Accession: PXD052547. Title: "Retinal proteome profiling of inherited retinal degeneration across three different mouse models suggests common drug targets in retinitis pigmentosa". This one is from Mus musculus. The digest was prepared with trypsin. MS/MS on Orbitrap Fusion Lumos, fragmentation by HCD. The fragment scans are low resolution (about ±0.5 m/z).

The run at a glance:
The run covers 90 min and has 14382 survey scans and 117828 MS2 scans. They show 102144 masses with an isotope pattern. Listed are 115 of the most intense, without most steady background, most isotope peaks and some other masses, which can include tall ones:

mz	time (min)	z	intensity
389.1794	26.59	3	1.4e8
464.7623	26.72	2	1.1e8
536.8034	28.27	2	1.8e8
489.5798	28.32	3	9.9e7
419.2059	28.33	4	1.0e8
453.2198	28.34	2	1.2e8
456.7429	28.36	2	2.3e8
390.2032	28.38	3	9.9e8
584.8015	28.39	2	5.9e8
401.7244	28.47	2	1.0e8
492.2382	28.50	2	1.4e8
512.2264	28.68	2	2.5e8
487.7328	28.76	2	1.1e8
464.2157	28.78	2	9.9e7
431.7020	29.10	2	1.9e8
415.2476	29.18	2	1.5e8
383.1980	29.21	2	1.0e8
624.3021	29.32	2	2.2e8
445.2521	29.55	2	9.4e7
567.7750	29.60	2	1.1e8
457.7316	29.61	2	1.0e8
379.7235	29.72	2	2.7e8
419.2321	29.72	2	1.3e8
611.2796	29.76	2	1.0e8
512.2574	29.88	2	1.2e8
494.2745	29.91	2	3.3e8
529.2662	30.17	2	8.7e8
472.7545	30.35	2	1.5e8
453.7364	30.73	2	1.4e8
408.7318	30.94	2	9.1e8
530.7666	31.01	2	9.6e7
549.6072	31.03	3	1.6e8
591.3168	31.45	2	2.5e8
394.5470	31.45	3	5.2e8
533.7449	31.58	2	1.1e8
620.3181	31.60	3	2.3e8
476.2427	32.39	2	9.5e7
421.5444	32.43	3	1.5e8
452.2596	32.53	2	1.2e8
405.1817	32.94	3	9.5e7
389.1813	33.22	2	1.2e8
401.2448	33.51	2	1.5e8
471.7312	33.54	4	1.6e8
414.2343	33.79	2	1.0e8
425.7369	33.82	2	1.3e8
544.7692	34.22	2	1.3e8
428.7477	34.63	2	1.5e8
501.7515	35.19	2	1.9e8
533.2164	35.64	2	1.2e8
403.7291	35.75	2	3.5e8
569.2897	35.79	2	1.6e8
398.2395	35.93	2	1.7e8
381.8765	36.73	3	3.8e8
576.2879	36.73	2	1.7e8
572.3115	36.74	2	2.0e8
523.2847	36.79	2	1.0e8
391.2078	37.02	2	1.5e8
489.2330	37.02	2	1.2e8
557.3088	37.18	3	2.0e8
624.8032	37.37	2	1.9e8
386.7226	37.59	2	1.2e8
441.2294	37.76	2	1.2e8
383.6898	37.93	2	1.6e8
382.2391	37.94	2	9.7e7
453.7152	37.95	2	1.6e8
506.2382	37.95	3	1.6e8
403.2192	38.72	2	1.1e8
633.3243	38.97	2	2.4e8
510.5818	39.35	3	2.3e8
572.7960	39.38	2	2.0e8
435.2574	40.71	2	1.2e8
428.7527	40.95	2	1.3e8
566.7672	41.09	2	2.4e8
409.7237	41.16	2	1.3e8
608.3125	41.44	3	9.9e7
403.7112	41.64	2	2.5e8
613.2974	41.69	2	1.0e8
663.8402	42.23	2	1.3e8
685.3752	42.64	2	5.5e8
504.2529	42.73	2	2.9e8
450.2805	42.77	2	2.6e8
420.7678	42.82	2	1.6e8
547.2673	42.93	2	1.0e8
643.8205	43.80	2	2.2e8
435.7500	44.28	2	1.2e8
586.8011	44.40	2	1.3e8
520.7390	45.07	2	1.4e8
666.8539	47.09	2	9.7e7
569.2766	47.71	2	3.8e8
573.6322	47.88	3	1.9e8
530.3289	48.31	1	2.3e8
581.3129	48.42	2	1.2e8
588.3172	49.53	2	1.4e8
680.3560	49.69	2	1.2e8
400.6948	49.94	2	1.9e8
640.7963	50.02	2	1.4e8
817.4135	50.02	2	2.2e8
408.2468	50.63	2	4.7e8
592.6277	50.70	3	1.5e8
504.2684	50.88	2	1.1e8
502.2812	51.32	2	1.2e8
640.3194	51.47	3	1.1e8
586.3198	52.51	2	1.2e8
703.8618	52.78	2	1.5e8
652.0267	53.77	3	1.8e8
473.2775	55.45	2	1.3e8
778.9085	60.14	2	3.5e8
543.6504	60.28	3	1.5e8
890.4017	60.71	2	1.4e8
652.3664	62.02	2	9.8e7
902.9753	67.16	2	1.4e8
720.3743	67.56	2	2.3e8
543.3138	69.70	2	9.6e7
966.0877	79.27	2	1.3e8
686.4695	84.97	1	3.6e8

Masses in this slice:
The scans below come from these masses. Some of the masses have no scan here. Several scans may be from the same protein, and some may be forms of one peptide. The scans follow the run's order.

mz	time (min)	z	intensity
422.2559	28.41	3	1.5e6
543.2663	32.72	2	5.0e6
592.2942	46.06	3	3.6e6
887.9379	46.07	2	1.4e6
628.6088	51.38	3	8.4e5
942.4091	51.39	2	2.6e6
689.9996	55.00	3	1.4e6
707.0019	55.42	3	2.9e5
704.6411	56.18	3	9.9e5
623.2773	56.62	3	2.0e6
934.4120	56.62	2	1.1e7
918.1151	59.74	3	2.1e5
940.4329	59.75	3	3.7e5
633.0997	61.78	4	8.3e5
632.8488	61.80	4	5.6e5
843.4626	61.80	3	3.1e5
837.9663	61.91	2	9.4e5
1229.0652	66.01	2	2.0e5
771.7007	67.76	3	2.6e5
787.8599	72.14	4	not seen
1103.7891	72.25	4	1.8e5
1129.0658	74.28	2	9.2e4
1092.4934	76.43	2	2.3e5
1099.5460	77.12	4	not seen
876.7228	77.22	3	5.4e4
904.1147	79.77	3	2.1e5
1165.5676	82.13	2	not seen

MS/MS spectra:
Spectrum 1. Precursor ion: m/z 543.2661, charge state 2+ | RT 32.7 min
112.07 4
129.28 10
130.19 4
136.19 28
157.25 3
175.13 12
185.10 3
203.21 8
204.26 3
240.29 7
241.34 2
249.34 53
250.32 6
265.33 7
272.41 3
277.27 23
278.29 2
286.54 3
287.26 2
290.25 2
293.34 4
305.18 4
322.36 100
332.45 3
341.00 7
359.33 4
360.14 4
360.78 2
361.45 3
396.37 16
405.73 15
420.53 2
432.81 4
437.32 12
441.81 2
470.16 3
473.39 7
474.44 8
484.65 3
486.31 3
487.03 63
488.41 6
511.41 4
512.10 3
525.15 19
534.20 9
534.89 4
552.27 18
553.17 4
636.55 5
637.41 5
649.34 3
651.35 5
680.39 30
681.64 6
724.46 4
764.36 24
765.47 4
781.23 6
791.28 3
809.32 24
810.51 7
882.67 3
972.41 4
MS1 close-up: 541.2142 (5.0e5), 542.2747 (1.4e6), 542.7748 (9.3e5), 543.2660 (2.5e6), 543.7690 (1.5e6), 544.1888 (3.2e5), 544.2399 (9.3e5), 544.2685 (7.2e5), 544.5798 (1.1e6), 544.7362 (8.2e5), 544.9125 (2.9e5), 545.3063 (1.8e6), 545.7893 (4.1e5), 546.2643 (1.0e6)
Fragment annotation: 175.13 = y1 +R; 322.36 = y2 +F; 437.32 = y3 +D; 552.27 = y4 +D; 680.39 = y5 +K; 809.32 = y6 +E; 972.41 = y7 +Y; 487.03 = y7²⁺; 277.27 = b2 +IY; 649.34 = b5 +EKD; 764.36 = b6 +D; 305.18 = y2-NH3; 396.37 = y6-H2O²⁺; 249.34 = a2; 136.19 = imm Y; 553.17 = y4 iso1; 765.47 = b6 iso1; 810.51 = y6 iso1
Rank 1: IYEKDDFR [confident]
Source protein: Gamma-crystallin B (Crygb, P04344)

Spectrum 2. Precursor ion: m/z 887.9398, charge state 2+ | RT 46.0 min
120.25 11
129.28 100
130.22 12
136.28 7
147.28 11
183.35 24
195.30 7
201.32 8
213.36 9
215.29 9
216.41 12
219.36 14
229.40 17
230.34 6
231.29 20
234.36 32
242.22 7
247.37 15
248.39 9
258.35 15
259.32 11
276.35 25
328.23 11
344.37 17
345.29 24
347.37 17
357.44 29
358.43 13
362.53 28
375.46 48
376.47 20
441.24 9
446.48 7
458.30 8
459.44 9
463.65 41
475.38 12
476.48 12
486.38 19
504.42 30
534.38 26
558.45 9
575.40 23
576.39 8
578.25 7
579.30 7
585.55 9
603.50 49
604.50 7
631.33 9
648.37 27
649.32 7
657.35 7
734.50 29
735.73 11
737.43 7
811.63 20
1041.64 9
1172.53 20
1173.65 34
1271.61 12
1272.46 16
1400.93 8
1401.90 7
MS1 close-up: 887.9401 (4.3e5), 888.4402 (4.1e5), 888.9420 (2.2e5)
Fragment annotation: 147.28 = y1 +K; 234.36 = y2 +S; 362.53 = y3 +Q; 463.65 = y4 +T; 534.38 = y5 +A; 648.37 = y6 +N; 811.63 = y7 +Y; 1041.64 = y9 +TE; 1172.53 = y10 +M; 1271.61 = y11 +V; 1400.93 = y12 +E; 276.35 = b2 +KF; 375.46 = b3 +V; 504.42 = b4 +E; 603.50 = b5 +V; 734.50 = b6 +M; 129.28 = y1-H2O; 344.37 = y3-H2O; 345.29 = y3-NH3; 446.48 = y4-NH3; 258.35 = b2-H2O; 357.44 = b3-H2O; 486.38 = b4-H2O; 585.55 = b5-H2O; 347.37 = a3; 575.40 = a5; 120.25 = imm F; 136.28 = imm Y; 604.50 = b5 iso1; 649.32 = y6 iso1; 1401.90 = y12 iso1
Rank 1: KFVEVMTEYNATQSK [confident]
Source protein: Syntaxin-1B (Stx1b, P61264)

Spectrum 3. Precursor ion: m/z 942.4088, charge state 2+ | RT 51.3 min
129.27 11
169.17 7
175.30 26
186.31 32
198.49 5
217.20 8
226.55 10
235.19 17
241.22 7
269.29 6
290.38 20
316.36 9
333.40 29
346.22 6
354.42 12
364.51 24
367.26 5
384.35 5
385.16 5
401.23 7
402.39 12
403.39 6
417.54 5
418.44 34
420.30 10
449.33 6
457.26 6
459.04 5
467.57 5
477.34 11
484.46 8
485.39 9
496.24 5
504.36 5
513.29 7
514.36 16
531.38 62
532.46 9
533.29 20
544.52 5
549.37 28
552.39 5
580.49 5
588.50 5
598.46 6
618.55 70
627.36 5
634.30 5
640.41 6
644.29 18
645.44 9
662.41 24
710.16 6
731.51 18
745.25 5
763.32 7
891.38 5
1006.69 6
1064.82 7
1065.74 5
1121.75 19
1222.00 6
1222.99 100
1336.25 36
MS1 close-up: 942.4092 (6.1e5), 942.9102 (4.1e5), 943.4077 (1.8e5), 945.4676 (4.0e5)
Fragment annotation: 175.30 = y1 +R; 290.38 = y2 +D; 418.44 = y3 +Q; 618.55 = y5 +SL; 731.51 = y6 +L; 1006.69 = y8 +DC[Carbamidomethyl]; 1121.75 = y9 +D; 1222.99 = y10 +T; 186.31 = b2 +GQ; 333.40 = b3 +M[Oxidation]; 420.30 = b4 +S; 549.37 = b5 +E; 662.41 = b6 +I; 514.36 = y4-NH3; 169.17 = b2-NH3; 316.36 = b3-NH3; 402.39 = b4-H2O; 644.29 = b6-H2O; 531.38 = y4 or b5-H2O
Rank 1: GQM[Oxidation]SEITDDC[Carbamidomethyl]LSLQDR [confident]
Source protein: Gamma-crystallin B (Crygb, P04344)

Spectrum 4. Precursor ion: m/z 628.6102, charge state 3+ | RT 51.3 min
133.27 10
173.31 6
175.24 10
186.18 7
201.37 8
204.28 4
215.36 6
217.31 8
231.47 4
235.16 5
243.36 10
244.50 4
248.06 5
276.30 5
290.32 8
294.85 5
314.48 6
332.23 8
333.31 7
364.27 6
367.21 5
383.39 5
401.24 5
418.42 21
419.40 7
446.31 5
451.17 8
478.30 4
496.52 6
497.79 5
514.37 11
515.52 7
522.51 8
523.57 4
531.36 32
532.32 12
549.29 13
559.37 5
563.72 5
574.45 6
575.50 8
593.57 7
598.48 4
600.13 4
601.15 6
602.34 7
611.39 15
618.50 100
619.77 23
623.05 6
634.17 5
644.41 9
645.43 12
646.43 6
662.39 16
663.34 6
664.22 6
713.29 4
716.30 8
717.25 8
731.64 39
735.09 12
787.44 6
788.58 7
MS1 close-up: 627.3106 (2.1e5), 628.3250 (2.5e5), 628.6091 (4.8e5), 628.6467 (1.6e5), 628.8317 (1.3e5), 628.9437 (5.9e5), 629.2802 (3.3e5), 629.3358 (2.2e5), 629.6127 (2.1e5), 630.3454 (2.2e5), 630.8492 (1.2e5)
The same neutral mass as scan 3, in a different charge state and at about the same time. The peaks in common include that scan's b2, b5, b6, y1, y2, y3, y5 and y6.
Fragment annotation: 175.24 = y1 +R; 290.32 = y2 +D; 418.42 = y3 +Q; 531.36 = y4 +L; 618.50 = y5 +S; 731.64 = y6 +L; 186.18 = b2 +GQ; 549.29 = b5 +M[Oxidation]SE; 662.39 = b6 +I; 514.37 = y4-NH3; 644.41 = b6-H2O; 645.43 = b6-NH3; 419.40 = y3 iso1; 646.43 = b6-NH3 iso1; 663.34 = b6 iso1
Rank 1: GQM[Oxidation]SEITDDC[Carbamidomethyl]LSLQDR [confident]
Source protein: Gamma-crystallin B (Crygb, P04344)

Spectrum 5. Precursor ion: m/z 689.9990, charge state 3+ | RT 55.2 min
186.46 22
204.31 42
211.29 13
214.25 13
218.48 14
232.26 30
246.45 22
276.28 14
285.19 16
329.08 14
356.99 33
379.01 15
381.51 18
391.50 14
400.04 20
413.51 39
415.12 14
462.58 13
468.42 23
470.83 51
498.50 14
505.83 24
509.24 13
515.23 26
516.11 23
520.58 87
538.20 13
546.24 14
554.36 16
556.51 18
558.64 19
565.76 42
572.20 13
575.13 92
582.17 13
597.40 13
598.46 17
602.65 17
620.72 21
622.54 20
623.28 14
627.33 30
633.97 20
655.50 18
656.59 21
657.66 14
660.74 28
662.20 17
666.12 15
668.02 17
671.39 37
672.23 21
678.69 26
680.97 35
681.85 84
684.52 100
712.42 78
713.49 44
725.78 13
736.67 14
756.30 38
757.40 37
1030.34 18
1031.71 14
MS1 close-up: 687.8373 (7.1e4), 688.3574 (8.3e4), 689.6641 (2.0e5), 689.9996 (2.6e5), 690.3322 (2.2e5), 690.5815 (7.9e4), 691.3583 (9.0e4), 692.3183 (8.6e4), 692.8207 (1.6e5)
Fragment annotation: 468.42 = y4; 756.30 = y6 +C[Carbamidomethyl]Q; 515.23 = y8²⁺ +C[Carbamidomethyl]L; 678.69 = y11²⁺ +INV; 285.19 = b2 +HF; 655.50 = b5 +IEQ; 712.42 = b6 +G; 356.99 = b6²⁺; 413.51 = b7²⁺ +I; 656.59 = b11²⁺; 736.67 = b12²⁺ +C[Carbamidomethyl]; 509.24 = b4-H2O; 713.49 = b6 iso1
Rank 1: HFIEQGINVC[Carbamidomethyl]LC[Carbamidomethyl]QSYAK with an M+1 precursor [possible]; alternatively HFIEQGINVC[Carbamidomethyl]LC[Carbamidomethyl]Q[Deamidated]SYAK [unlikely]; alternatively HFIEQGIN[Deamidated]VC[Carbamidomethyl]LC[Carbamidomethyl]QSYAK [unlikely]
Source protein: Aspartate aminotransferase, mitochondrial (Got2, P05202)

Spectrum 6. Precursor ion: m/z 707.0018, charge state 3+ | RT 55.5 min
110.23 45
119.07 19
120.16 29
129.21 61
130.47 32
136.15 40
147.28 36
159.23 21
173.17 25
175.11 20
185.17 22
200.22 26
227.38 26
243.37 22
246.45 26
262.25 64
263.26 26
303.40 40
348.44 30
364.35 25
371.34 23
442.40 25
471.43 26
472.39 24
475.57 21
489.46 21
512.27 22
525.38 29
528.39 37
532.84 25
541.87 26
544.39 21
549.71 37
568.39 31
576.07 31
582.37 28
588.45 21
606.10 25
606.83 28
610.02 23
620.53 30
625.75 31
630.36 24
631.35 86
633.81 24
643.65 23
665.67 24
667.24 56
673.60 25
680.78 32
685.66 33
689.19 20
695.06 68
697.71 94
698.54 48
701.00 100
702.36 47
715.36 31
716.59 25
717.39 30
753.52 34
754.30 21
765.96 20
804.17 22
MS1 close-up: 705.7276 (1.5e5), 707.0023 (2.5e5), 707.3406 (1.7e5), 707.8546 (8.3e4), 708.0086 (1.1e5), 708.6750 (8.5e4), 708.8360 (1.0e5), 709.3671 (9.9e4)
Fragment annotation: 147.28 = y1 +K; 246.45 = y2 +V; 303.40 = y3 +G; 489.46 = y4 +W; 588.45 = y5 +V; 753.52 = y12²⁺; 804.17 = y13²⁺ +T; 582.37 = y14³⁺ +H; 262.25 = b2 +TC[Carbamidomethyl]; 512.27 = b4 +IH; 765.96 = b12²⁺; 129.21 = y1-H2O; 471.43 = y4-H2O or y8-H2O²⁺; 701.00 = prec-H2O³⁺; 110.23 = imm H; 120.16 = imm F; 159.23 = imm W
Rank 1: TC[Carbamidomethyl]IHTFFDHQDQVWGVK with an M+1 precursor [likely]; alternatively TC[Carbamidomethyl]IHTFFDHQ[Deamidated]DQVWGVK [unlikely]
Source protein: Superkiller complex protein 8 (Skic8, Q9ERF3)

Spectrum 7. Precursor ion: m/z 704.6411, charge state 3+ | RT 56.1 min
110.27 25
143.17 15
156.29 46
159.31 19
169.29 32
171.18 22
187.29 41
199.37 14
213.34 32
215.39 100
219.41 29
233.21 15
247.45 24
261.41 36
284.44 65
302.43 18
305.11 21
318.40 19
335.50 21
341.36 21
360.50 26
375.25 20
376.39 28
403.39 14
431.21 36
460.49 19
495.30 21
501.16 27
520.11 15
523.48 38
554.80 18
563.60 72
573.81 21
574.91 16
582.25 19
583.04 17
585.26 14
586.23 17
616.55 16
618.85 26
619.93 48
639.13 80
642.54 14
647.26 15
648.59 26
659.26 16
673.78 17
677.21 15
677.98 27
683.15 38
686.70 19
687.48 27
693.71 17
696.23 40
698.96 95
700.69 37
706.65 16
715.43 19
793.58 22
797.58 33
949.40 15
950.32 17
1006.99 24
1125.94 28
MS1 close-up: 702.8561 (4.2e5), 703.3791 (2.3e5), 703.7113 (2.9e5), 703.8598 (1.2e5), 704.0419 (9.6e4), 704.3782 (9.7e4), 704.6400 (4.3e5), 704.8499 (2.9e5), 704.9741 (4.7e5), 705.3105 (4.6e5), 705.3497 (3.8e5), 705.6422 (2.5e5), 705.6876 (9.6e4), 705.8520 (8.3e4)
Fragment annotation: 156.29 = y1 +H; 213.34 = y2 +G; 341.36 = y3 +Q; 715.43 = y6 +PNY; 501.16 = y8²⁺ +ER; 639.13 = y10²⁺ +LY; 797.58 = y12²⁺ +WM; 1006.99 = y16²⁺; 215.39 = b2 +VD; 302.43 = b3 +S; 687.48 = b6-H2O; 187.29 = a2; 949.40 = b8 or y15²⁺; 698.96 = prec-H2O³⁺; 110.27 = imm H; 159.31 = imm W
Rank 1: VDSGC[Carbamidomethyl]WMLYERPNYQGH [confident]
Source protein: Gamma-crystallin B (Crygb, P04344) (or a close relative)

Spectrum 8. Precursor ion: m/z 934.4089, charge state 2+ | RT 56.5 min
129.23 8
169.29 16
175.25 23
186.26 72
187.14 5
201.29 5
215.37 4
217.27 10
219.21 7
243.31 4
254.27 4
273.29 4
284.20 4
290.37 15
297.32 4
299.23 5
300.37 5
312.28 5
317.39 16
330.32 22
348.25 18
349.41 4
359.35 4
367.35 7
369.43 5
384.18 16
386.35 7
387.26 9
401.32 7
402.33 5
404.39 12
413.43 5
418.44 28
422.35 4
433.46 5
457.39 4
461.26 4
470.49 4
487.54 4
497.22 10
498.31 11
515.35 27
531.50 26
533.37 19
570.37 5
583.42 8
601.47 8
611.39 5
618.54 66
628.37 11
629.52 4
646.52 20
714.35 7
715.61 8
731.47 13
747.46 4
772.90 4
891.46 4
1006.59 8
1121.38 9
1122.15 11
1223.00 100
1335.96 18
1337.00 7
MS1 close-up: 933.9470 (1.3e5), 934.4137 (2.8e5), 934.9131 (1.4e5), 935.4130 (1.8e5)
Compared with scan 3, this peptide measures about 16.00 Da lighter. Recurring here: scan 3's b2, y1, y2, y3, y5, y6 and y8. Shifted by that mass: scan 3's b3 to 317.39, b4 to 404.39, b5 to 533.37, b6 to 646.52.
Fragment annotation: 175.25 = y1 +R; 290.37 = y2 +D; 418.44 = y3 +Q; 531.50 = y4 +L; 618.54 = y5 +S; 731.47 = y6 +L; 1006.59 = y8 +DC[Carbamidomethyl]; 1335.96 = y11 +ITD; 186.26 = b2 +GQ; 317.39 = b3 +M; 404.39 = b4 +S; 533.37 = b5 +E; 646.52 = b6 +I; 747.46 = b7 +T; 273.29 = y2-NH3; 401.32 = y3-NH3; 601.47 = y5-NH3; 169.29 = b2-NH3; 299.23 = b3-H2O; 386.35 = b4-H2O; 387.26 = b4-NH3; 515.35 = b5-H2O; 628.37 = b6-H2O; 1337.00 = y11 iso1
Rank 1: GQMSEITDDC[Carbamidomethyl]LSLQDR [confident]
Source protein: Gamma-crystallin B (Crygb, P04344)

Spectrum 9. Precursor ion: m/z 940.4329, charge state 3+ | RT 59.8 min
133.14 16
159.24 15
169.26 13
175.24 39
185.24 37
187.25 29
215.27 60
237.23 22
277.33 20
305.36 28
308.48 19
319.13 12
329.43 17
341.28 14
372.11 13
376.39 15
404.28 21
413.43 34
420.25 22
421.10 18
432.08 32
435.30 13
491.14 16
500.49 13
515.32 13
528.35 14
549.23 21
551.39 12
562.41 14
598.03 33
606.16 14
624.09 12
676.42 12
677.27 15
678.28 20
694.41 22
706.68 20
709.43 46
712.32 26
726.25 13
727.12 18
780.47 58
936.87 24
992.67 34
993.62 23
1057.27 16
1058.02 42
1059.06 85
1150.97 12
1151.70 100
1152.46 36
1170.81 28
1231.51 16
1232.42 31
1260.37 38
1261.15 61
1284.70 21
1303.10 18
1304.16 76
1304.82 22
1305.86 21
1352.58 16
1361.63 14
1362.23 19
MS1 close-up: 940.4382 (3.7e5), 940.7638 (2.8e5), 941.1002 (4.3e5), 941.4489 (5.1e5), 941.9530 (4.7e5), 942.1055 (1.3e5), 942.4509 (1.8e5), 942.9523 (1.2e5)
Against scan 7, this peptide measures about 707.38 Da heavier. Shared peaks include that scan's b2. Moved by the same mass, divided by the ion's charge: scan 7's y10²⁺ to 992.67 (y15²⁺ here), y12²⁺ to 1150.97 (y17²⁺ here).
Fragment annotation: 175.24 = y1 +R; 435.30 = y3 +FL; 726.25 = y5 +QY; 712.32 = y11²⁺; 992.67 = y15²⁺; 1058.02 = y16²⁺ +M; 1150.97 = y17²⁺ +W; 1231.51 = y18²⁺ +C[Carbamidomethyl]; 1303.10 = y20²⁺ +SG; 215.27 = b2 +VD; 341.28 = b4-H2O; 187.25 = a2; 159.24 = imm W
Rank 1: VDSGC[Carbamidomethyl]WMLYERPNYQGHQYFLR [confident]
Source protein: Gamma-crystallin B (Crygb, P04344) (or a close relative)

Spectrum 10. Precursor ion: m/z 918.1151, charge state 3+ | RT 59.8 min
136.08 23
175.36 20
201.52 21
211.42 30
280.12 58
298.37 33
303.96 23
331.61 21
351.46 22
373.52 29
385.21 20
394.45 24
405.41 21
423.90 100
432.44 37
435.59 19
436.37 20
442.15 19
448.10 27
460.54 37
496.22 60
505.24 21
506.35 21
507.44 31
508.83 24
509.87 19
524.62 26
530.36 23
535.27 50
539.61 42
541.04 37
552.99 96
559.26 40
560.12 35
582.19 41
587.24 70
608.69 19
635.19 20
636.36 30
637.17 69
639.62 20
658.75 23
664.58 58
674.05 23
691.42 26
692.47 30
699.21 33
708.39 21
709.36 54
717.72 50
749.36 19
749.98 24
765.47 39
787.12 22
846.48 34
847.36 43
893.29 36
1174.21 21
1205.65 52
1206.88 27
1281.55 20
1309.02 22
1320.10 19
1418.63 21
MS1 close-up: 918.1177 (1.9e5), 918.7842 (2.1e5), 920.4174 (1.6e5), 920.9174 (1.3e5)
Fragment annotation: 175.36 = y1 +R; 405.41 = y3 +ET; 635.19 = y5 +ET; 692.47 = y6 +G; 749.36 = y7 +G; 846.48 = y8 +P; 423.90 = y8²⁺; 1205.65 = y11 +DDE; 1320.10 = y26²⁺; 436.37 = b4; 535.27 = b5 +V; 691.42 = b7 +VG; 893.29 = b9 +MA; 496.22 = b10²⁺ +P; 674.05 = b14²⁺; 717.72 = b15²⁺ +S; 1174.21 = b24²⁺; 636.36 = b13-H2O²⁺; 708.39 = b15-H2O²⁺
Rank 1: LGQHVVGMAPLSVGSLDDEPGGETETR with an M+1 precursor [probable]
Source protein: Elongation factor Ts, mitochondrial (Tsfm, Q9CZR8)

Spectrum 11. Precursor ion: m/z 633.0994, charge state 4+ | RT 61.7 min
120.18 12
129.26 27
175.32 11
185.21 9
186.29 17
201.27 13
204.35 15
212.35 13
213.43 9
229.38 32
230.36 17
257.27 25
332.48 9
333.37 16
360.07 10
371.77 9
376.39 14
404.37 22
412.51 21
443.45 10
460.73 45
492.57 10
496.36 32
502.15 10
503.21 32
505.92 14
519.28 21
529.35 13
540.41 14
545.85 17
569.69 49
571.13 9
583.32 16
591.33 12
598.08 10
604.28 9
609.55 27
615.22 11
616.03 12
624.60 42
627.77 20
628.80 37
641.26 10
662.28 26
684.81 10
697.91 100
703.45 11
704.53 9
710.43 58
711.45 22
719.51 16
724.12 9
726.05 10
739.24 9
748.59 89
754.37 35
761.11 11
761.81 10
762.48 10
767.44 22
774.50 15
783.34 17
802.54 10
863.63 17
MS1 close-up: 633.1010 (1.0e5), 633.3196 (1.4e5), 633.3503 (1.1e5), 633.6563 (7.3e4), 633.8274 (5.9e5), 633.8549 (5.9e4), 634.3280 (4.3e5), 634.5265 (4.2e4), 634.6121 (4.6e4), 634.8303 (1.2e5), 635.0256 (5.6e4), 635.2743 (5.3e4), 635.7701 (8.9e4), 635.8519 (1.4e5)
Fragment annotation: 204.35 = y2 +GK; 333.37 = y3 +E; 496.36 = y4 +Y; 609.55 = y5 +I; 710.43 = y6 +T; 412.51 = y7²⁺ +L; 604.28 = y11²⁺; 598.08 = b11²⁺; 697.91 = b13²⁺ +EA; 754.37 = b14²⁺ +L; 569.69 = b16³⁺ +QA; 628.80 = prec-H2O⁴⁺; 711.45 = y6 iso1
Rank 1: TKPVTGN[Deamidated]LRPEEALQALTIYEGK [likely]; alternatively TKPVTGNLRPEEALQALTIYEGK with an M+1 precursor [unlikely]
Source protein: Cytoplasmic dynein 1 heavy chain 1 (Dync1h1, Q9JHU4), if the peptide is right

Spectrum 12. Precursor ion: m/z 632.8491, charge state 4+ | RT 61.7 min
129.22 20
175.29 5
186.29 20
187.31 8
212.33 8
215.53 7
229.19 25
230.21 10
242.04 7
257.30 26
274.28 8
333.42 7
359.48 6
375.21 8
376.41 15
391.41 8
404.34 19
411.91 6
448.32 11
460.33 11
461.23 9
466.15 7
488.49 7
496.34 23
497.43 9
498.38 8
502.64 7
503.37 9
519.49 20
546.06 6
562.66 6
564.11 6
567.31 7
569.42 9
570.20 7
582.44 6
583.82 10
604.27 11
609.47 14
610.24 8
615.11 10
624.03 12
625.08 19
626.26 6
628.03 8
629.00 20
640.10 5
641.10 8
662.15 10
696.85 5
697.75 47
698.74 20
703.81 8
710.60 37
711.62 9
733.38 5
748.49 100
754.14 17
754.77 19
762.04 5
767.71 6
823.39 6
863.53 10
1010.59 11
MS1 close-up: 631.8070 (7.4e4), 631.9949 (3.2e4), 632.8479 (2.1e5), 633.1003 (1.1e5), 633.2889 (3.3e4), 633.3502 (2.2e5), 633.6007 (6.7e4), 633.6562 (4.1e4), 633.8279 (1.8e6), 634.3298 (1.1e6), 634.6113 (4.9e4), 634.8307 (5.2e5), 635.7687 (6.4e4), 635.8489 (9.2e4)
Fragment annotation: 333.42 = y3 +EGK; 496.34 = y4 +Y; 609.47 = y5 +I; 710.60 = y6 +T; 823.39 = y7 +L; 604.27 = y11²⁺; 662.15 = b12²⁺; 697.75 = b13²⁺ +A; 754.14 = b14²⁺ +L; 503.37 = b14³⁺; 129.22 = y1-H2O; 186.29 = y2-H2O; 212.33 = b2-H2O; 497.43 = y4 iso1; 711.62 = y6 iso1
Rank 1: TKPVTGNLRPEEALQALTIYEGK [confident]
Source protein: Cytoplasmic dynein 1 heavy chain 1 (Dync1h1, Q9JHU4)

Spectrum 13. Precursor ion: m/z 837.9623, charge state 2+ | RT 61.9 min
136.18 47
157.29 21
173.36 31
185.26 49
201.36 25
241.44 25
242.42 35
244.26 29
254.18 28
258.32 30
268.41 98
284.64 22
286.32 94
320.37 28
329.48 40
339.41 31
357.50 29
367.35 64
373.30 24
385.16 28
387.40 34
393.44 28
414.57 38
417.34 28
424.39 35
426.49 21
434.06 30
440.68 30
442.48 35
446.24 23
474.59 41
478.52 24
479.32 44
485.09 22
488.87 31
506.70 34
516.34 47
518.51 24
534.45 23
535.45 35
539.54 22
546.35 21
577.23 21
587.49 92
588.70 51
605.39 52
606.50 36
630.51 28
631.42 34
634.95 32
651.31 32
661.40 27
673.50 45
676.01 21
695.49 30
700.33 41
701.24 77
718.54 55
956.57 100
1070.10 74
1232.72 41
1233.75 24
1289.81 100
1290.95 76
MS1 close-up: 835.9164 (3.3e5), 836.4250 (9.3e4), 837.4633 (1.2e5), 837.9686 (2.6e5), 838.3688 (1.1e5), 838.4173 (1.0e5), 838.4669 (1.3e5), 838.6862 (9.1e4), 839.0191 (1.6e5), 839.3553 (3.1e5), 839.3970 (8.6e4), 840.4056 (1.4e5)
Fragment annotation: 387.40 = y3 +VLR; 630.51 = y5 +QD; 956.57 = y8 +PTQ; 535.45 = y9²⁺ +L; 1232.72 = y10 +Y; 1289.81 = y11 +G; 185.26 = b2 +IA; 286.32 = b3 +T; 385.16 = b4 +V; 442.48 = b5 +G; 605.39 = b6 +Y; 718.54 = b7 +L; 367.35 = b4-H2O; 424.39 = b5-H2O; 587.49 = b6-H2O; 258.32 = a3; 357.50 = a4; 157.29 = a2 or y1-H2O; 136.18 = imm Y; 1233.75 = y10 iso1; 1290.95 = y11 iso1
Rank 1: IATVGYLPTQQDVLR with an M+1 precursor [probable]
Source protein: Guanine nucleotide-binding protein subunit alpha-11 (Gna11, P21278)

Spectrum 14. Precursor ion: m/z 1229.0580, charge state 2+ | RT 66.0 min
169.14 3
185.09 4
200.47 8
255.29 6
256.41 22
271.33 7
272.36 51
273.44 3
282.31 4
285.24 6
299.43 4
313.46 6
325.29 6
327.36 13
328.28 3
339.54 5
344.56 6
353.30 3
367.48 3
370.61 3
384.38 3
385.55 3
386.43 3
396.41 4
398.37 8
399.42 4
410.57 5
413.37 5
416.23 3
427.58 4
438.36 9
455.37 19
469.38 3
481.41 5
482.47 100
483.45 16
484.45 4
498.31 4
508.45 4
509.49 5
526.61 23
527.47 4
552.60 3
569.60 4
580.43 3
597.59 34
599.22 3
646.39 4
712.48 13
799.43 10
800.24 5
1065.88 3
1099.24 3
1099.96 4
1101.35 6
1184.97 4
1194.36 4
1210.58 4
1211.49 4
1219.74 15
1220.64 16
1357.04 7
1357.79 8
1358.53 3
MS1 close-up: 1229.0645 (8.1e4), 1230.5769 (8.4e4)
Fragment annotation: 272.36 = y2 +PR; 482.47 = y4 +PI; 799.43 = y7 +SDD; 1357.79 = y11; 256.41 = b3 +AAL; 327.36 = b4 +A; 455.37 = b5 +Q; 526.61 = b6 +A; 255.29 = y2-NH3; 367.48 = y3-H2O; 438.36 = b5-NH3; 508.45 = b6-H2O; 509.49 = b6-NH3; 299.43 = a4; 569.60 = a7; 597.59 = y5 or b7; 712.48 = y6 or b8; 483.45 = y4 iso1; 527.47 = b6 iso1; 800.24 = y7 iso1
Rank 1: AALAQAADC[Carbamidomethyl]EVEQ[Deamidated]WNSDDPIPR [possible]; alternatively AALAQAADC[Carbamidomethyl]EVEQWNSDDPIPR with an M+1 precursor [unlikely]; alternatively AALAQAADC[Carbamidomethyl]EVEQWN[Deamidated]SDDPIPR [unlikely]
Source protein: Glyoxylate reductase/hydroxypyruvate reductase (Grhpr, Q91Z53)

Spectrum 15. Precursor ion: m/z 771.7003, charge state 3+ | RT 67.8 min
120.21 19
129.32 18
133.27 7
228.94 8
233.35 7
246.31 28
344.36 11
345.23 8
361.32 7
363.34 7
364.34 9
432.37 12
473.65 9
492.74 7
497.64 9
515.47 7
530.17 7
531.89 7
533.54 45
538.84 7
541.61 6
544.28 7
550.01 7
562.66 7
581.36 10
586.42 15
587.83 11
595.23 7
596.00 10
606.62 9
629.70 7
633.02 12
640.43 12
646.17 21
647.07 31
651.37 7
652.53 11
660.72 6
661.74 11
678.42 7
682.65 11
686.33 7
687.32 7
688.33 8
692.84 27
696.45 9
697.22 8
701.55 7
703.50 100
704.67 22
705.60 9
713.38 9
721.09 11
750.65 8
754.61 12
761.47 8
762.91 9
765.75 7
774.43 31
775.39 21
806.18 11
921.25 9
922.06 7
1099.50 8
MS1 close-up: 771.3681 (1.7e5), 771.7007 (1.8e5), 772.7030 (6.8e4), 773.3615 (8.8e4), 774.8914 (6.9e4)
Fragment annotation: 246.31 = y2 +AR; 361.32 = y3 +D; 432.37 = y4 +A; 533.54 = y5 +T; 703.50 = y7 +GL; 774.43 = y8 +A; 562.66 = y11²⁺ +MAF; 586.42 = b5; 701.55 = b6 +D; 696.45 = b12²⁺; 344.36 = y3-NH3; 120.21 = imm F; 704.67 = y7 iso1
Rank 1: KIC[Carbamidomethyl]ALDDNVC[Carbamidomethyl]MAFAGLTADAR with an M+1 precursor [probable]
Source protein: Proteasome subunit alpha type-7 (Psma7, Q9Z2U0)

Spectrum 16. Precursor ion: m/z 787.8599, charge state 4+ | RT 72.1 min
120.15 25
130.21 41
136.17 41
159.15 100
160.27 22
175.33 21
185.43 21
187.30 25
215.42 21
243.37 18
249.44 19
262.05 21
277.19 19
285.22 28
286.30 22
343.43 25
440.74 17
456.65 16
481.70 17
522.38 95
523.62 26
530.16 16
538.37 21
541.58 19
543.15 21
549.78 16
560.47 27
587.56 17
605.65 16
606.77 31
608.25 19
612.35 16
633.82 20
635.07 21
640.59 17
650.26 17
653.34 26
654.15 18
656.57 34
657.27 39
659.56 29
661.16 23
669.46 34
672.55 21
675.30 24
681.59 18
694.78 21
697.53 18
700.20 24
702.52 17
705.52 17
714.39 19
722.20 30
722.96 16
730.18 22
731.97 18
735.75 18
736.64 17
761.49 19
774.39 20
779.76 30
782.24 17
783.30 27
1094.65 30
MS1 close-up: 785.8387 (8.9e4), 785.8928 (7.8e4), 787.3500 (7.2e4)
Fragment annotation: 175.33 = y1 +R; 522.38 = y4 +PSY; 653.34 = y5 +M; 782.24 = y6 +E; 672.55 = y10²⁺; 285.22 = b2 +FH; 761.49 = b6; 606.77 = b10²⁺; 656.57 = b11²⁺ +V; 730.18 = b12²⁺ +M[Oxidation]; 530.16 = b13³⁺ or y8²⁺; 783.30 = prec-H2O⁴⁺; 120.15 = imm F; 136.17 = imm Y; 159.15 = imm W
Rank 1: FHFSEIHSLNVM[Oxidation]EGC[Carbamidomethyl]WVLYEMPSYR with an M+1 precursor [probable]; alternatively FHFSEIHSLNVMEGC[Carbamidomethyl]WVLYEM[Oxidation]PSYR with an M+1 precursor [unlikely]
The fragments leave the site open.
Source protein: Gamma-crystallin B (Crygb, P04344)

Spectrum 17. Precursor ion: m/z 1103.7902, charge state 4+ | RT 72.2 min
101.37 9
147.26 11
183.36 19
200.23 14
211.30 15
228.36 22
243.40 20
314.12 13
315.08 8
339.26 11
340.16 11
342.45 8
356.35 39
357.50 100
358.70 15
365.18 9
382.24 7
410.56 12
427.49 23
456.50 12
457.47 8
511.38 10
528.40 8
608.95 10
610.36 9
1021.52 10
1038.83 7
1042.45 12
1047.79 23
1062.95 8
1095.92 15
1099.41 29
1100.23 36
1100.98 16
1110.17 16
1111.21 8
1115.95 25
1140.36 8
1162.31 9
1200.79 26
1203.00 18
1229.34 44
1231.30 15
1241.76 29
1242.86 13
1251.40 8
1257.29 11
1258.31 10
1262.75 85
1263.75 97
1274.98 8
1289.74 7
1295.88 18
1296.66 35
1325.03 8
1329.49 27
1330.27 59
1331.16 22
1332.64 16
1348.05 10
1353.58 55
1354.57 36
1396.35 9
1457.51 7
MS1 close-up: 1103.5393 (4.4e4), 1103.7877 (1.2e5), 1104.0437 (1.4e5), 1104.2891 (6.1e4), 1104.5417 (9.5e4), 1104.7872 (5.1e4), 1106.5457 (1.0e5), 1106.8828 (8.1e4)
Fragment annotation: 147.26 = y1 +K; 357.50 = y3 +PL; 456.50 = y4 +V; 1203.00 = y21²⁺; 1262.75 = y33³⁺; 228.36 = b2 +LN; 356.35 = b3 +Q; 427.49 = b4 +A; 528.40 = b5 +T; 243.40 = y2-NH3; 211.30 = b2-NH3; 511.38 = b5-NH3; 200.23 = a2; 339.26 = b3-NH3 or y3-H2O; 1099.41 = prec-H2O⁴⁺
Rank 1: LNQATVTSNRPGLFYGQC[Carbamidomethyl]SEIC[Carbamidomethyl]GSNHSFM[Oxidation]PIVLEMVPLK with an M+1 precursor [possible]; alternatively LNQATVTSNRPGLFYGQC[Carbamidomethyl]SEIC[Carbamidomethyl]GSN[Deamidated]HSFM[Oxidation]PIVLEMVPLK [unlikely]; alternatively LNQATVTSN[Deamidated]RPGLFYGQC[Carbamidomethyl]SEIC[Carbamidomethyl]GSNHSFM[Oxidation]PIVLEMVPLK [unlikely]
Source protein: Cytochrome c oxidase subunit 2 (Mtco2, P00405), if the peptide is right

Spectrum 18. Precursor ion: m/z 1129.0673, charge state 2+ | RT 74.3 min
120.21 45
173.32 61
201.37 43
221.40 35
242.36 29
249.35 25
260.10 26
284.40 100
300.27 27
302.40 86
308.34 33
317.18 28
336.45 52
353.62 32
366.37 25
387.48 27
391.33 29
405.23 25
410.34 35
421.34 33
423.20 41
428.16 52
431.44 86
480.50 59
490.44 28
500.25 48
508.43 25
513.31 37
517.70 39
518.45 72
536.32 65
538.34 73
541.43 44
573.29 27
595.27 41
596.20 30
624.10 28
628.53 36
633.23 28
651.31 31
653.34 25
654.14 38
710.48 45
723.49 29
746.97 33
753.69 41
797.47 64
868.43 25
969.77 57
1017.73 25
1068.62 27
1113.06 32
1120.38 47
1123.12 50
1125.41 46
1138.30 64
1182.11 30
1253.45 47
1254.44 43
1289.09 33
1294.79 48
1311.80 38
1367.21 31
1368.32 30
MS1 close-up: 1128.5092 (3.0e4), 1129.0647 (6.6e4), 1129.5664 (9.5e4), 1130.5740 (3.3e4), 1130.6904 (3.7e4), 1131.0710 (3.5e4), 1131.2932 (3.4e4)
Fragment annotation: 260.10 = y2 +IK; 423.20 = y3 +Y; 480.50 = y4 +G; 595.27 = y5 +D; 710.48 = y6 +D; 797.47 = y7 +S; 868.43 = y8 +A; 969.77 = y9 +T; 1068.62 = y10 +V; 1294.79 = y12 +LL; 201.37 = b2 +SL; 302.40 = b3 +T; 536.32 = b5 +FS; 633.23 = b6 +P; 242.36 = y2-H2O; 405.23 = y3-H2O; 431.44 = b4-H2O; 518.45 = b5-H2O; 173.32 = a2; 508.43 = a5; 1120.38 = prec-H2O²⁺; 120.21 = imm F
Rank 1: SLTFSPDSQLLVTASDDGYIK [confident]
Source protein: Superkiller complex protein 8 (Skic8, Q9ERF3)

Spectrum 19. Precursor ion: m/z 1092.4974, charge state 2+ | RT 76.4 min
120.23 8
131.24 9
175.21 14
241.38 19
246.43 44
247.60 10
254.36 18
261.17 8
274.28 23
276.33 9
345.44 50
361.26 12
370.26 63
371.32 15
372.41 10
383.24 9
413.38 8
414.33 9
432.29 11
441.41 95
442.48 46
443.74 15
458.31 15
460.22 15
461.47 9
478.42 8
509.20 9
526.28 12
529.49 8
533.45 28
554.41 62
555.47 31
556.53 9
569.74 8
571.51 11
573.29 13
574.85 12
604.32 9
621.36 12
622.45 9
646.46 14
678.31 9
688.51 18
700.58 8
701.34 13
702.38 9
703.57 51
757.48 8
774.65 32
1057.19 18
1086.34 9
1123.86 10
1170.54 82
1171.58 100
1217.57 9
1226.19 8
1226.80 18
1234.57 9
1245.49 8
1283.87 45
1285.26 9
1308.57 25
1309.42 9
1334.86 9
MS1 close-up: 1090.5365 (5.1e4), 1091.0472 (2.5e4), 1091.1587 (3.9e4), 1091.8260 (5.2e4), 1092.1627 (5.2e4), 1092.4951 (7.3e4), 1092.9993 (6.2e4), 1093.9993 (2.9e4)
Fragment annotation: 175.21 = y1 +R; 246.43 = y2 +A; 361.26 = y3 +D; 432.29 = y4 +A; 533.45 = y5 +T; 646.46 = y6 +L; 703.57 = y7 +G; 774.65 = y8 +A; 1123.86 = y11 +MAF; 1283.87 = y12 +C[Carbamidomethyl]; 274.28 = b2 +IC[Carbamidomethyl]; 345.44 = b3 +A; 458.31 = b4 +L; 573.29 = b5 +D; 688.51 = b6 +D; 414.33 = y4-H2O; 757.48 = y8-NH3; 120.23 = imm F
Rank 1: IC[Carbamidomethyl]ALDDNVC[Carbamidomethyl]MAFAGLTADAR [confident]
Source protein: Proteasome subunit alpha type-7 (Psma7, Q9Z2U0)

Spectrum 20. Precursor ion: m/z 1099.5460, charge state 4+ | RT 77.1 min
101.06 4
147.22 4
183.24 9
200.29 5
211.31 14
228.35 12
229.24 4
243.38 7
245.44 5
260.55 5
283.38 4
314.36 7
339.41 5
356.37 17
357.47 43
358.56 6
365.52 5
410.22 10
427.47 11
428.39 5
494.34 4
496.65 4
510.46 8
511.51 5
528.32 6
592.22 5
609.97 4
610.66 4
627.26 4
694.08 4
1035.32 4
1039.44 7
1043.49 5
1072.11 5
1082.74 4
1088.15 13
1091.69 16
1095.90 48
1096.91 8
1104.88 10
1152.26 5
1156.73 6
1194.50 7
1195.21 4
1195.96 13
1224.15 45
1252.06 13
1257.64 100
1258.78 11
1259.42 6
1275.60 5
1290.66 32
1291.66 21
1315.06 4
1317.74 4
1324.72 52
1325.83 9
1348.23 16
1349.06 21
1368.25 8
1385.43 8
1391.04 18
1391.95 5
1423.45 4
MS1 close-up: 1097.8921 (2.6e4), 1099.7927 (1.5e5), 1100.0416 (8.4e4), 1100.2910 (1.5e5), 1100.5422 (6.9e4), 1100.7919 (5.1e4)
Fragment annotation: 147.22 = y1 +K; 260.55 = y2 +L; 357.47 = y3 +P; 228.35 = b2 +LN; 356.37 = b3 +Q; 427.47 = b4 +A; 528.32 = b5 +T; 592.22 = b11²⁺; 243.38 = y2-NH3; 211.31 = b2-NH3; 510.46 = b5-H2O; 200.29 = a2; 358.56 = y3 iso1
Rank 1: LNQATVTSNRPGLFYGQC[Carbamidomethyl]SEIC[Carbamidomethyl]GSNHSFMPIVLEMVPLK [probable]
Source protein: Cytochrome c oxidase subunit 2 (Mtco2, P00405)

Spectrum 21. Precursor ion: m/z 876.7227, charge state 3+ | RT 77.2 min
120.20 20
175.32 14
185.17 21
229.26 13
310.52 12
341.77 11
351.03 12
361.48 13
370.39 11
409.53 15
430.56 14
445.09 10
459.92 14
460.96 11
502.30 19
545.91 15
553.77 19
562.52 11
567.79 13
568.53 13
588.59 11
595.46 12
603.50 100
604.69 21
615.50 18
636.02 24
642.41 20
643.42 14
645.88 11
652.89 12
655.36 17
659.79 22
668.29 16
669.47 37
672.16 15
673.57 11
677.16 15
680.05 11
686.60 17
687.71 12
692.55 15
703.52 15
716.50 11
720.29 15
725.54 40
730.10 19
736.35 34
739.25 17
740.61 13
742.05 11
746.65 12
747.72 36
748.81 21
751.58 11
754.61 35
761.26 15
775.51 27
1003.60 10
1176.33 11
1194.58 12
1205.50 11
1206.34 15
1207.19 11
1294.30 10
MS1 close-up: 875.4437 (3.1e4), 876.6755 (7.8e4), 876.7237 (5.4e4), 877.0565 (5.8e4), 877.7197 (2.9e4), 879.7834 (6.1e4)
Fragment annotation: 175.32 = y1 +R; 720.29 = y6; 747.72 = y13²⁺; 642.41 = b5; 1003.60 = b8 +FVD; 502.30 = b8²⁺; 567.79 = b9²⁺ +M; 1205.50 = b10 +A; 603.50 = b10²⁺; 677.16 = b11²⁺ +M[Oxidation]; 120.20 = imm F
Rank 1: ELHDM[Oxidation]FVDMAM[Oxidation]LVESQGEMIDR [possible]; alternatively ELHDM[Oxidation]FVDMAMLVESQGEM[Oxidation]IDR [possible]
The fragments leave the site open.
Source protein: Syntaxin-1B (Stx1b, P61264)

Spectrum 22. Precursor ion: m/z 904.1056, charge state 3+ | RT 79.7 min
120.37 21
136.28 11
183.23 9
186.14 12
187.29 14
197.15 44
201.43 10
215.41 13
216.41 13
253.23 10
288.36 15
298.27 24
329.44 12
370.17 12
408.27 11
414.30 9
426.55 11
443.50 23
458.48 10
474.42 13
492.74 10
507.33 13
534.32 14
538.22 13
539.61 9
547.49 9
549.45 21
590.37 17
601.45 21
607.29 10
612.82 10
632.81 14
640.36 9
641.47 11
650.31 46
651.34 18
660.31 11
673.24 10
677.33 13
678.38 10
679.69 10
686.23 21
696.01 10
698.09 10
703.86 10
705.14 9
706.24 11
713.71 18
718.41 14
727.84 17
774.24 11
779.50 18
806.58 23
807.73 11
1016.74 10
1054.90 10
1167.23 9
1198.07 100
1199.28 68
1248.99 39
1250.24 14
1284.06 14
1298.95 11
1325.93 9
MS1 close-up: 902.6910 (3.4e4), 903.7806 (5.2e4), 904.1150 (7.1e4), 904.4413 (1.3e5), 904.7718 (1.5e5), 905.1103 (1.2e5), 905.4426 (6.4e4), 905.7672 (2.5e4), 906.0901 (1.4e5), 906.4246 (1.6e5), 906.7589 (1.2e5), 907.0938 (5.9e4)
Fragment annotation: no assignments
Rank 1: unknown

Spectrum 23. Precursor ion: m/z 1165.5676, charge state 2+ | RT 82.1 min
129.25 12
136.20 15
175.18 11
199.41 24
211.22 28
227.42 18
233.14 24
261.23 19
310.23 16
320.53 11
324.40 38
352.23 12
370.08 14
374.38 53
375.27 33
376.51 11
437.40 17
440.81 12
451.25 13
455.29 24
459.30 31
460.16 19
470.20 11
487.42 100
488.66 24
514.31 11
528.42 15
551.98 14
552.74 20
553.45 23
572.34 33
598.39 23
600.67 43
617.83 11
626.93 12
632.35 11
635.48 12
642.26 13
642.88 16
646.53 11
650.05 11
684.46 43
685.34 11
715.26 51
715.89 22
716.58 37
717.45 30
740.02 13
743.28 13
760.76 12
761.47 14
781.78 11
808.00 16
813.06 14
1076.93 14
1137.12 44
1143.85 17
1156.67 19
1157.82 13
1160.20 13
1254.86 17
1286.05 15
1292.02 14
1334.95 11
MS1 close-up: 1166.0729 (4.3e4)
Fragment annotation: 310.23 = y2 +YK; 553.45 = y4 +NE; 684.46 = y5 +M; 716.58 = y12²⁺; 261.23 = b2 +YP; 374.38 = b3 +L; 487.42 = b4 +I; 600.67 = b5 +I; 129.25 = y1-H2O; 685.34 = y5 iso1
Rank 1: YPLIIDPSGQ[Deamidated]ATEFIMNEYK [possible]; alternatively YPLIIDPSGQATEFIMNEYK with an M+1 precursor [possible]
Deamidation and a 13C precursor both add about 1 Da.
Source protein: Cytoplasmic dynein 1 heavy chain 1 (Dync1h1, Q9JHU4)

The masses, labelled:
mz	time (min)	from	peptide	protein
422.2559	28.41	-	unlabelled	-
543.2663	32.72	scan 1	IYEKDDFR	Crygb
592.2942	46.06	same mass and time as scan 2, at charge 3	KFVEVMTEYNATQSK	Stx1b
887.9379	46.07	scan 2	KFVEVMTEYNATQSK	Stx1b
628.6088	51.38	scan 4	GQM[Oxidation]SEITDDC[Carbamidomethyl]LSLQDR	Crygb
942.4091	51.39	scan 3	GQM[Oxidation]SEITDDC[Carbamidomethyl]LSLQDR	Crygb
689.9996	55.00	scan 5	HFIEQGINVC[Carbamidomethyl]LC[Carbamidomethyl]QSYAK with an M+1 precursor (modification uncertain)	Got2
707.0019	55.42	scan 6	TC[Carbamidomethyl]IHTFFDHQDQVWGVK with an M+1 precursor (modification uncertain)	Skic8
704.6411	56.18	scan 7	VDSGC[Carbamidomethyl]WMLYERPNYQGH	Crygb (or a close relative)
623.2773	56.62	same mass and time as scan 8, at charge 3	GQMSEITDDC[Carbamidomethyl]LSLQDR	Crygb
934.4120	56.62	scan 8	GQMSEITDDC[Carbamidomethyl]LSLQDR	Crygb
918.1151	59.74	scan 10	LGQHVVGMAPLSVGSLDDEPGGETETR with an M+1 precursor	Tsfm
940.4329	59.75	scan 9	VDSGC[Carbamidomethyl]WMLYERPNYQGHQYFLR	Crygb (or a close relative)
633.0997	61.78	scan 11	TKPVTGN[Deamidated]LRPEEALQALTIYEGK (uncertain)	Dync1h1, if the peptide is right
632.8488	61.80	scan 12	TKPVTGNLRPEEALQALTIYEGK	Dync1h1
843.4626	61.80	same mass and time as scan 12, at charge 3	TKPVTGNLRPEEALQALTIYEGK	Dync1h1
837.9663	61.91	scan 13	IATVGYLPTQQDVLR with an M+1 precursor	Gna11
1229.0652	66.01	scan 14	AALAQAADC[Carbamidomethyl]EVEQ[Deamidated]WNSDDPIPR (modification uncertain)	Grhpr
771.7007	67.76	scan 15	KIC[Carbamidomethyl]ALDDNVC[Carbamidomethyl]MAFAGLTADAR with an M+1 precursor	Psma7
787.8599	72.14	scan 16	FHFSEIHSLNVM[Oxidation]EGC[Carbamidomethyl]WVLYEMPSYR with an M+1 precursor (site uncertain)	Crygb
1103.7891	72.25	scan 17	LNQATVTSNRPGLFYGQC[Carbamidomethyl]SEIC[Carbamidomethyl]GSNHSFM[Oxidation]PIVLEMVPLK with an M+1 precursor (only a guess)	Mtco2, if the peptide is right
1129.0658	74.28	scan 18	SLTFSPDSQLLVTASDDGYIK	Skic8
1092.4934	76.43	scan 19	IC[Carbamidomethyl]ALDDNVC[Carbamidomethyl]MAFAGLTADAR	Psma7
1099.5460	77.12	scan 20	LNQATVTSNRPGLFYGQC[Carbamidomethyl]SEIC[Carbamidomethyl]GSNHSFMPIVLEMVPLK	Mtco2
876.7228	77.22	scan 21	ELHDM[Oxidation]FVDMAM[Oxidation]LVESQGEMIDR (site uncertain)	Stx1b
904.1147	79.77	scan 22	unlabelled	-
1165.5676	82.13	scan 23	YPLIIDPSGQ[Deamidated]ATEFIMNEYK (uncertain)	Dync1h1

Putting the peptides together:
- Scans 1, 3, 4, 7, 8, 9 and 16: 5 peptides of Gamma-crystallin B (Crygb, P04344). These scans cover residues 38-59 and 93-141 of its 175 residues. 2 of the peptides could also come from a close relative.
- Scans 2 and 21: 2 peptides of Syntaxin-1B (Stx1b, P61264). These scans cover residues 125-139 and 210-231 of its 288 residues.
- Scans 6 and 18: 2 peptides of Superkiller complex protein 8 (Skic8, Q9ERF3). These scans cover residues 195-215 and 265-281 of its 305 residues.
- Scans 12 and 23: 2 peptides of Cytoplasmic dynein 1 heavy chain 1 (Dync1h1, Q9JHU4). These scans cover residues 1262-1284 and 3584-3603 of its 4644 residues. Scan 11 may belong here too.
- Scans 15 and 19: 2 peptides of Proteasome subunit alpha type-7 (Psma7, Q9Z2U0). These scans cover residues 61-81 of its 248 residues.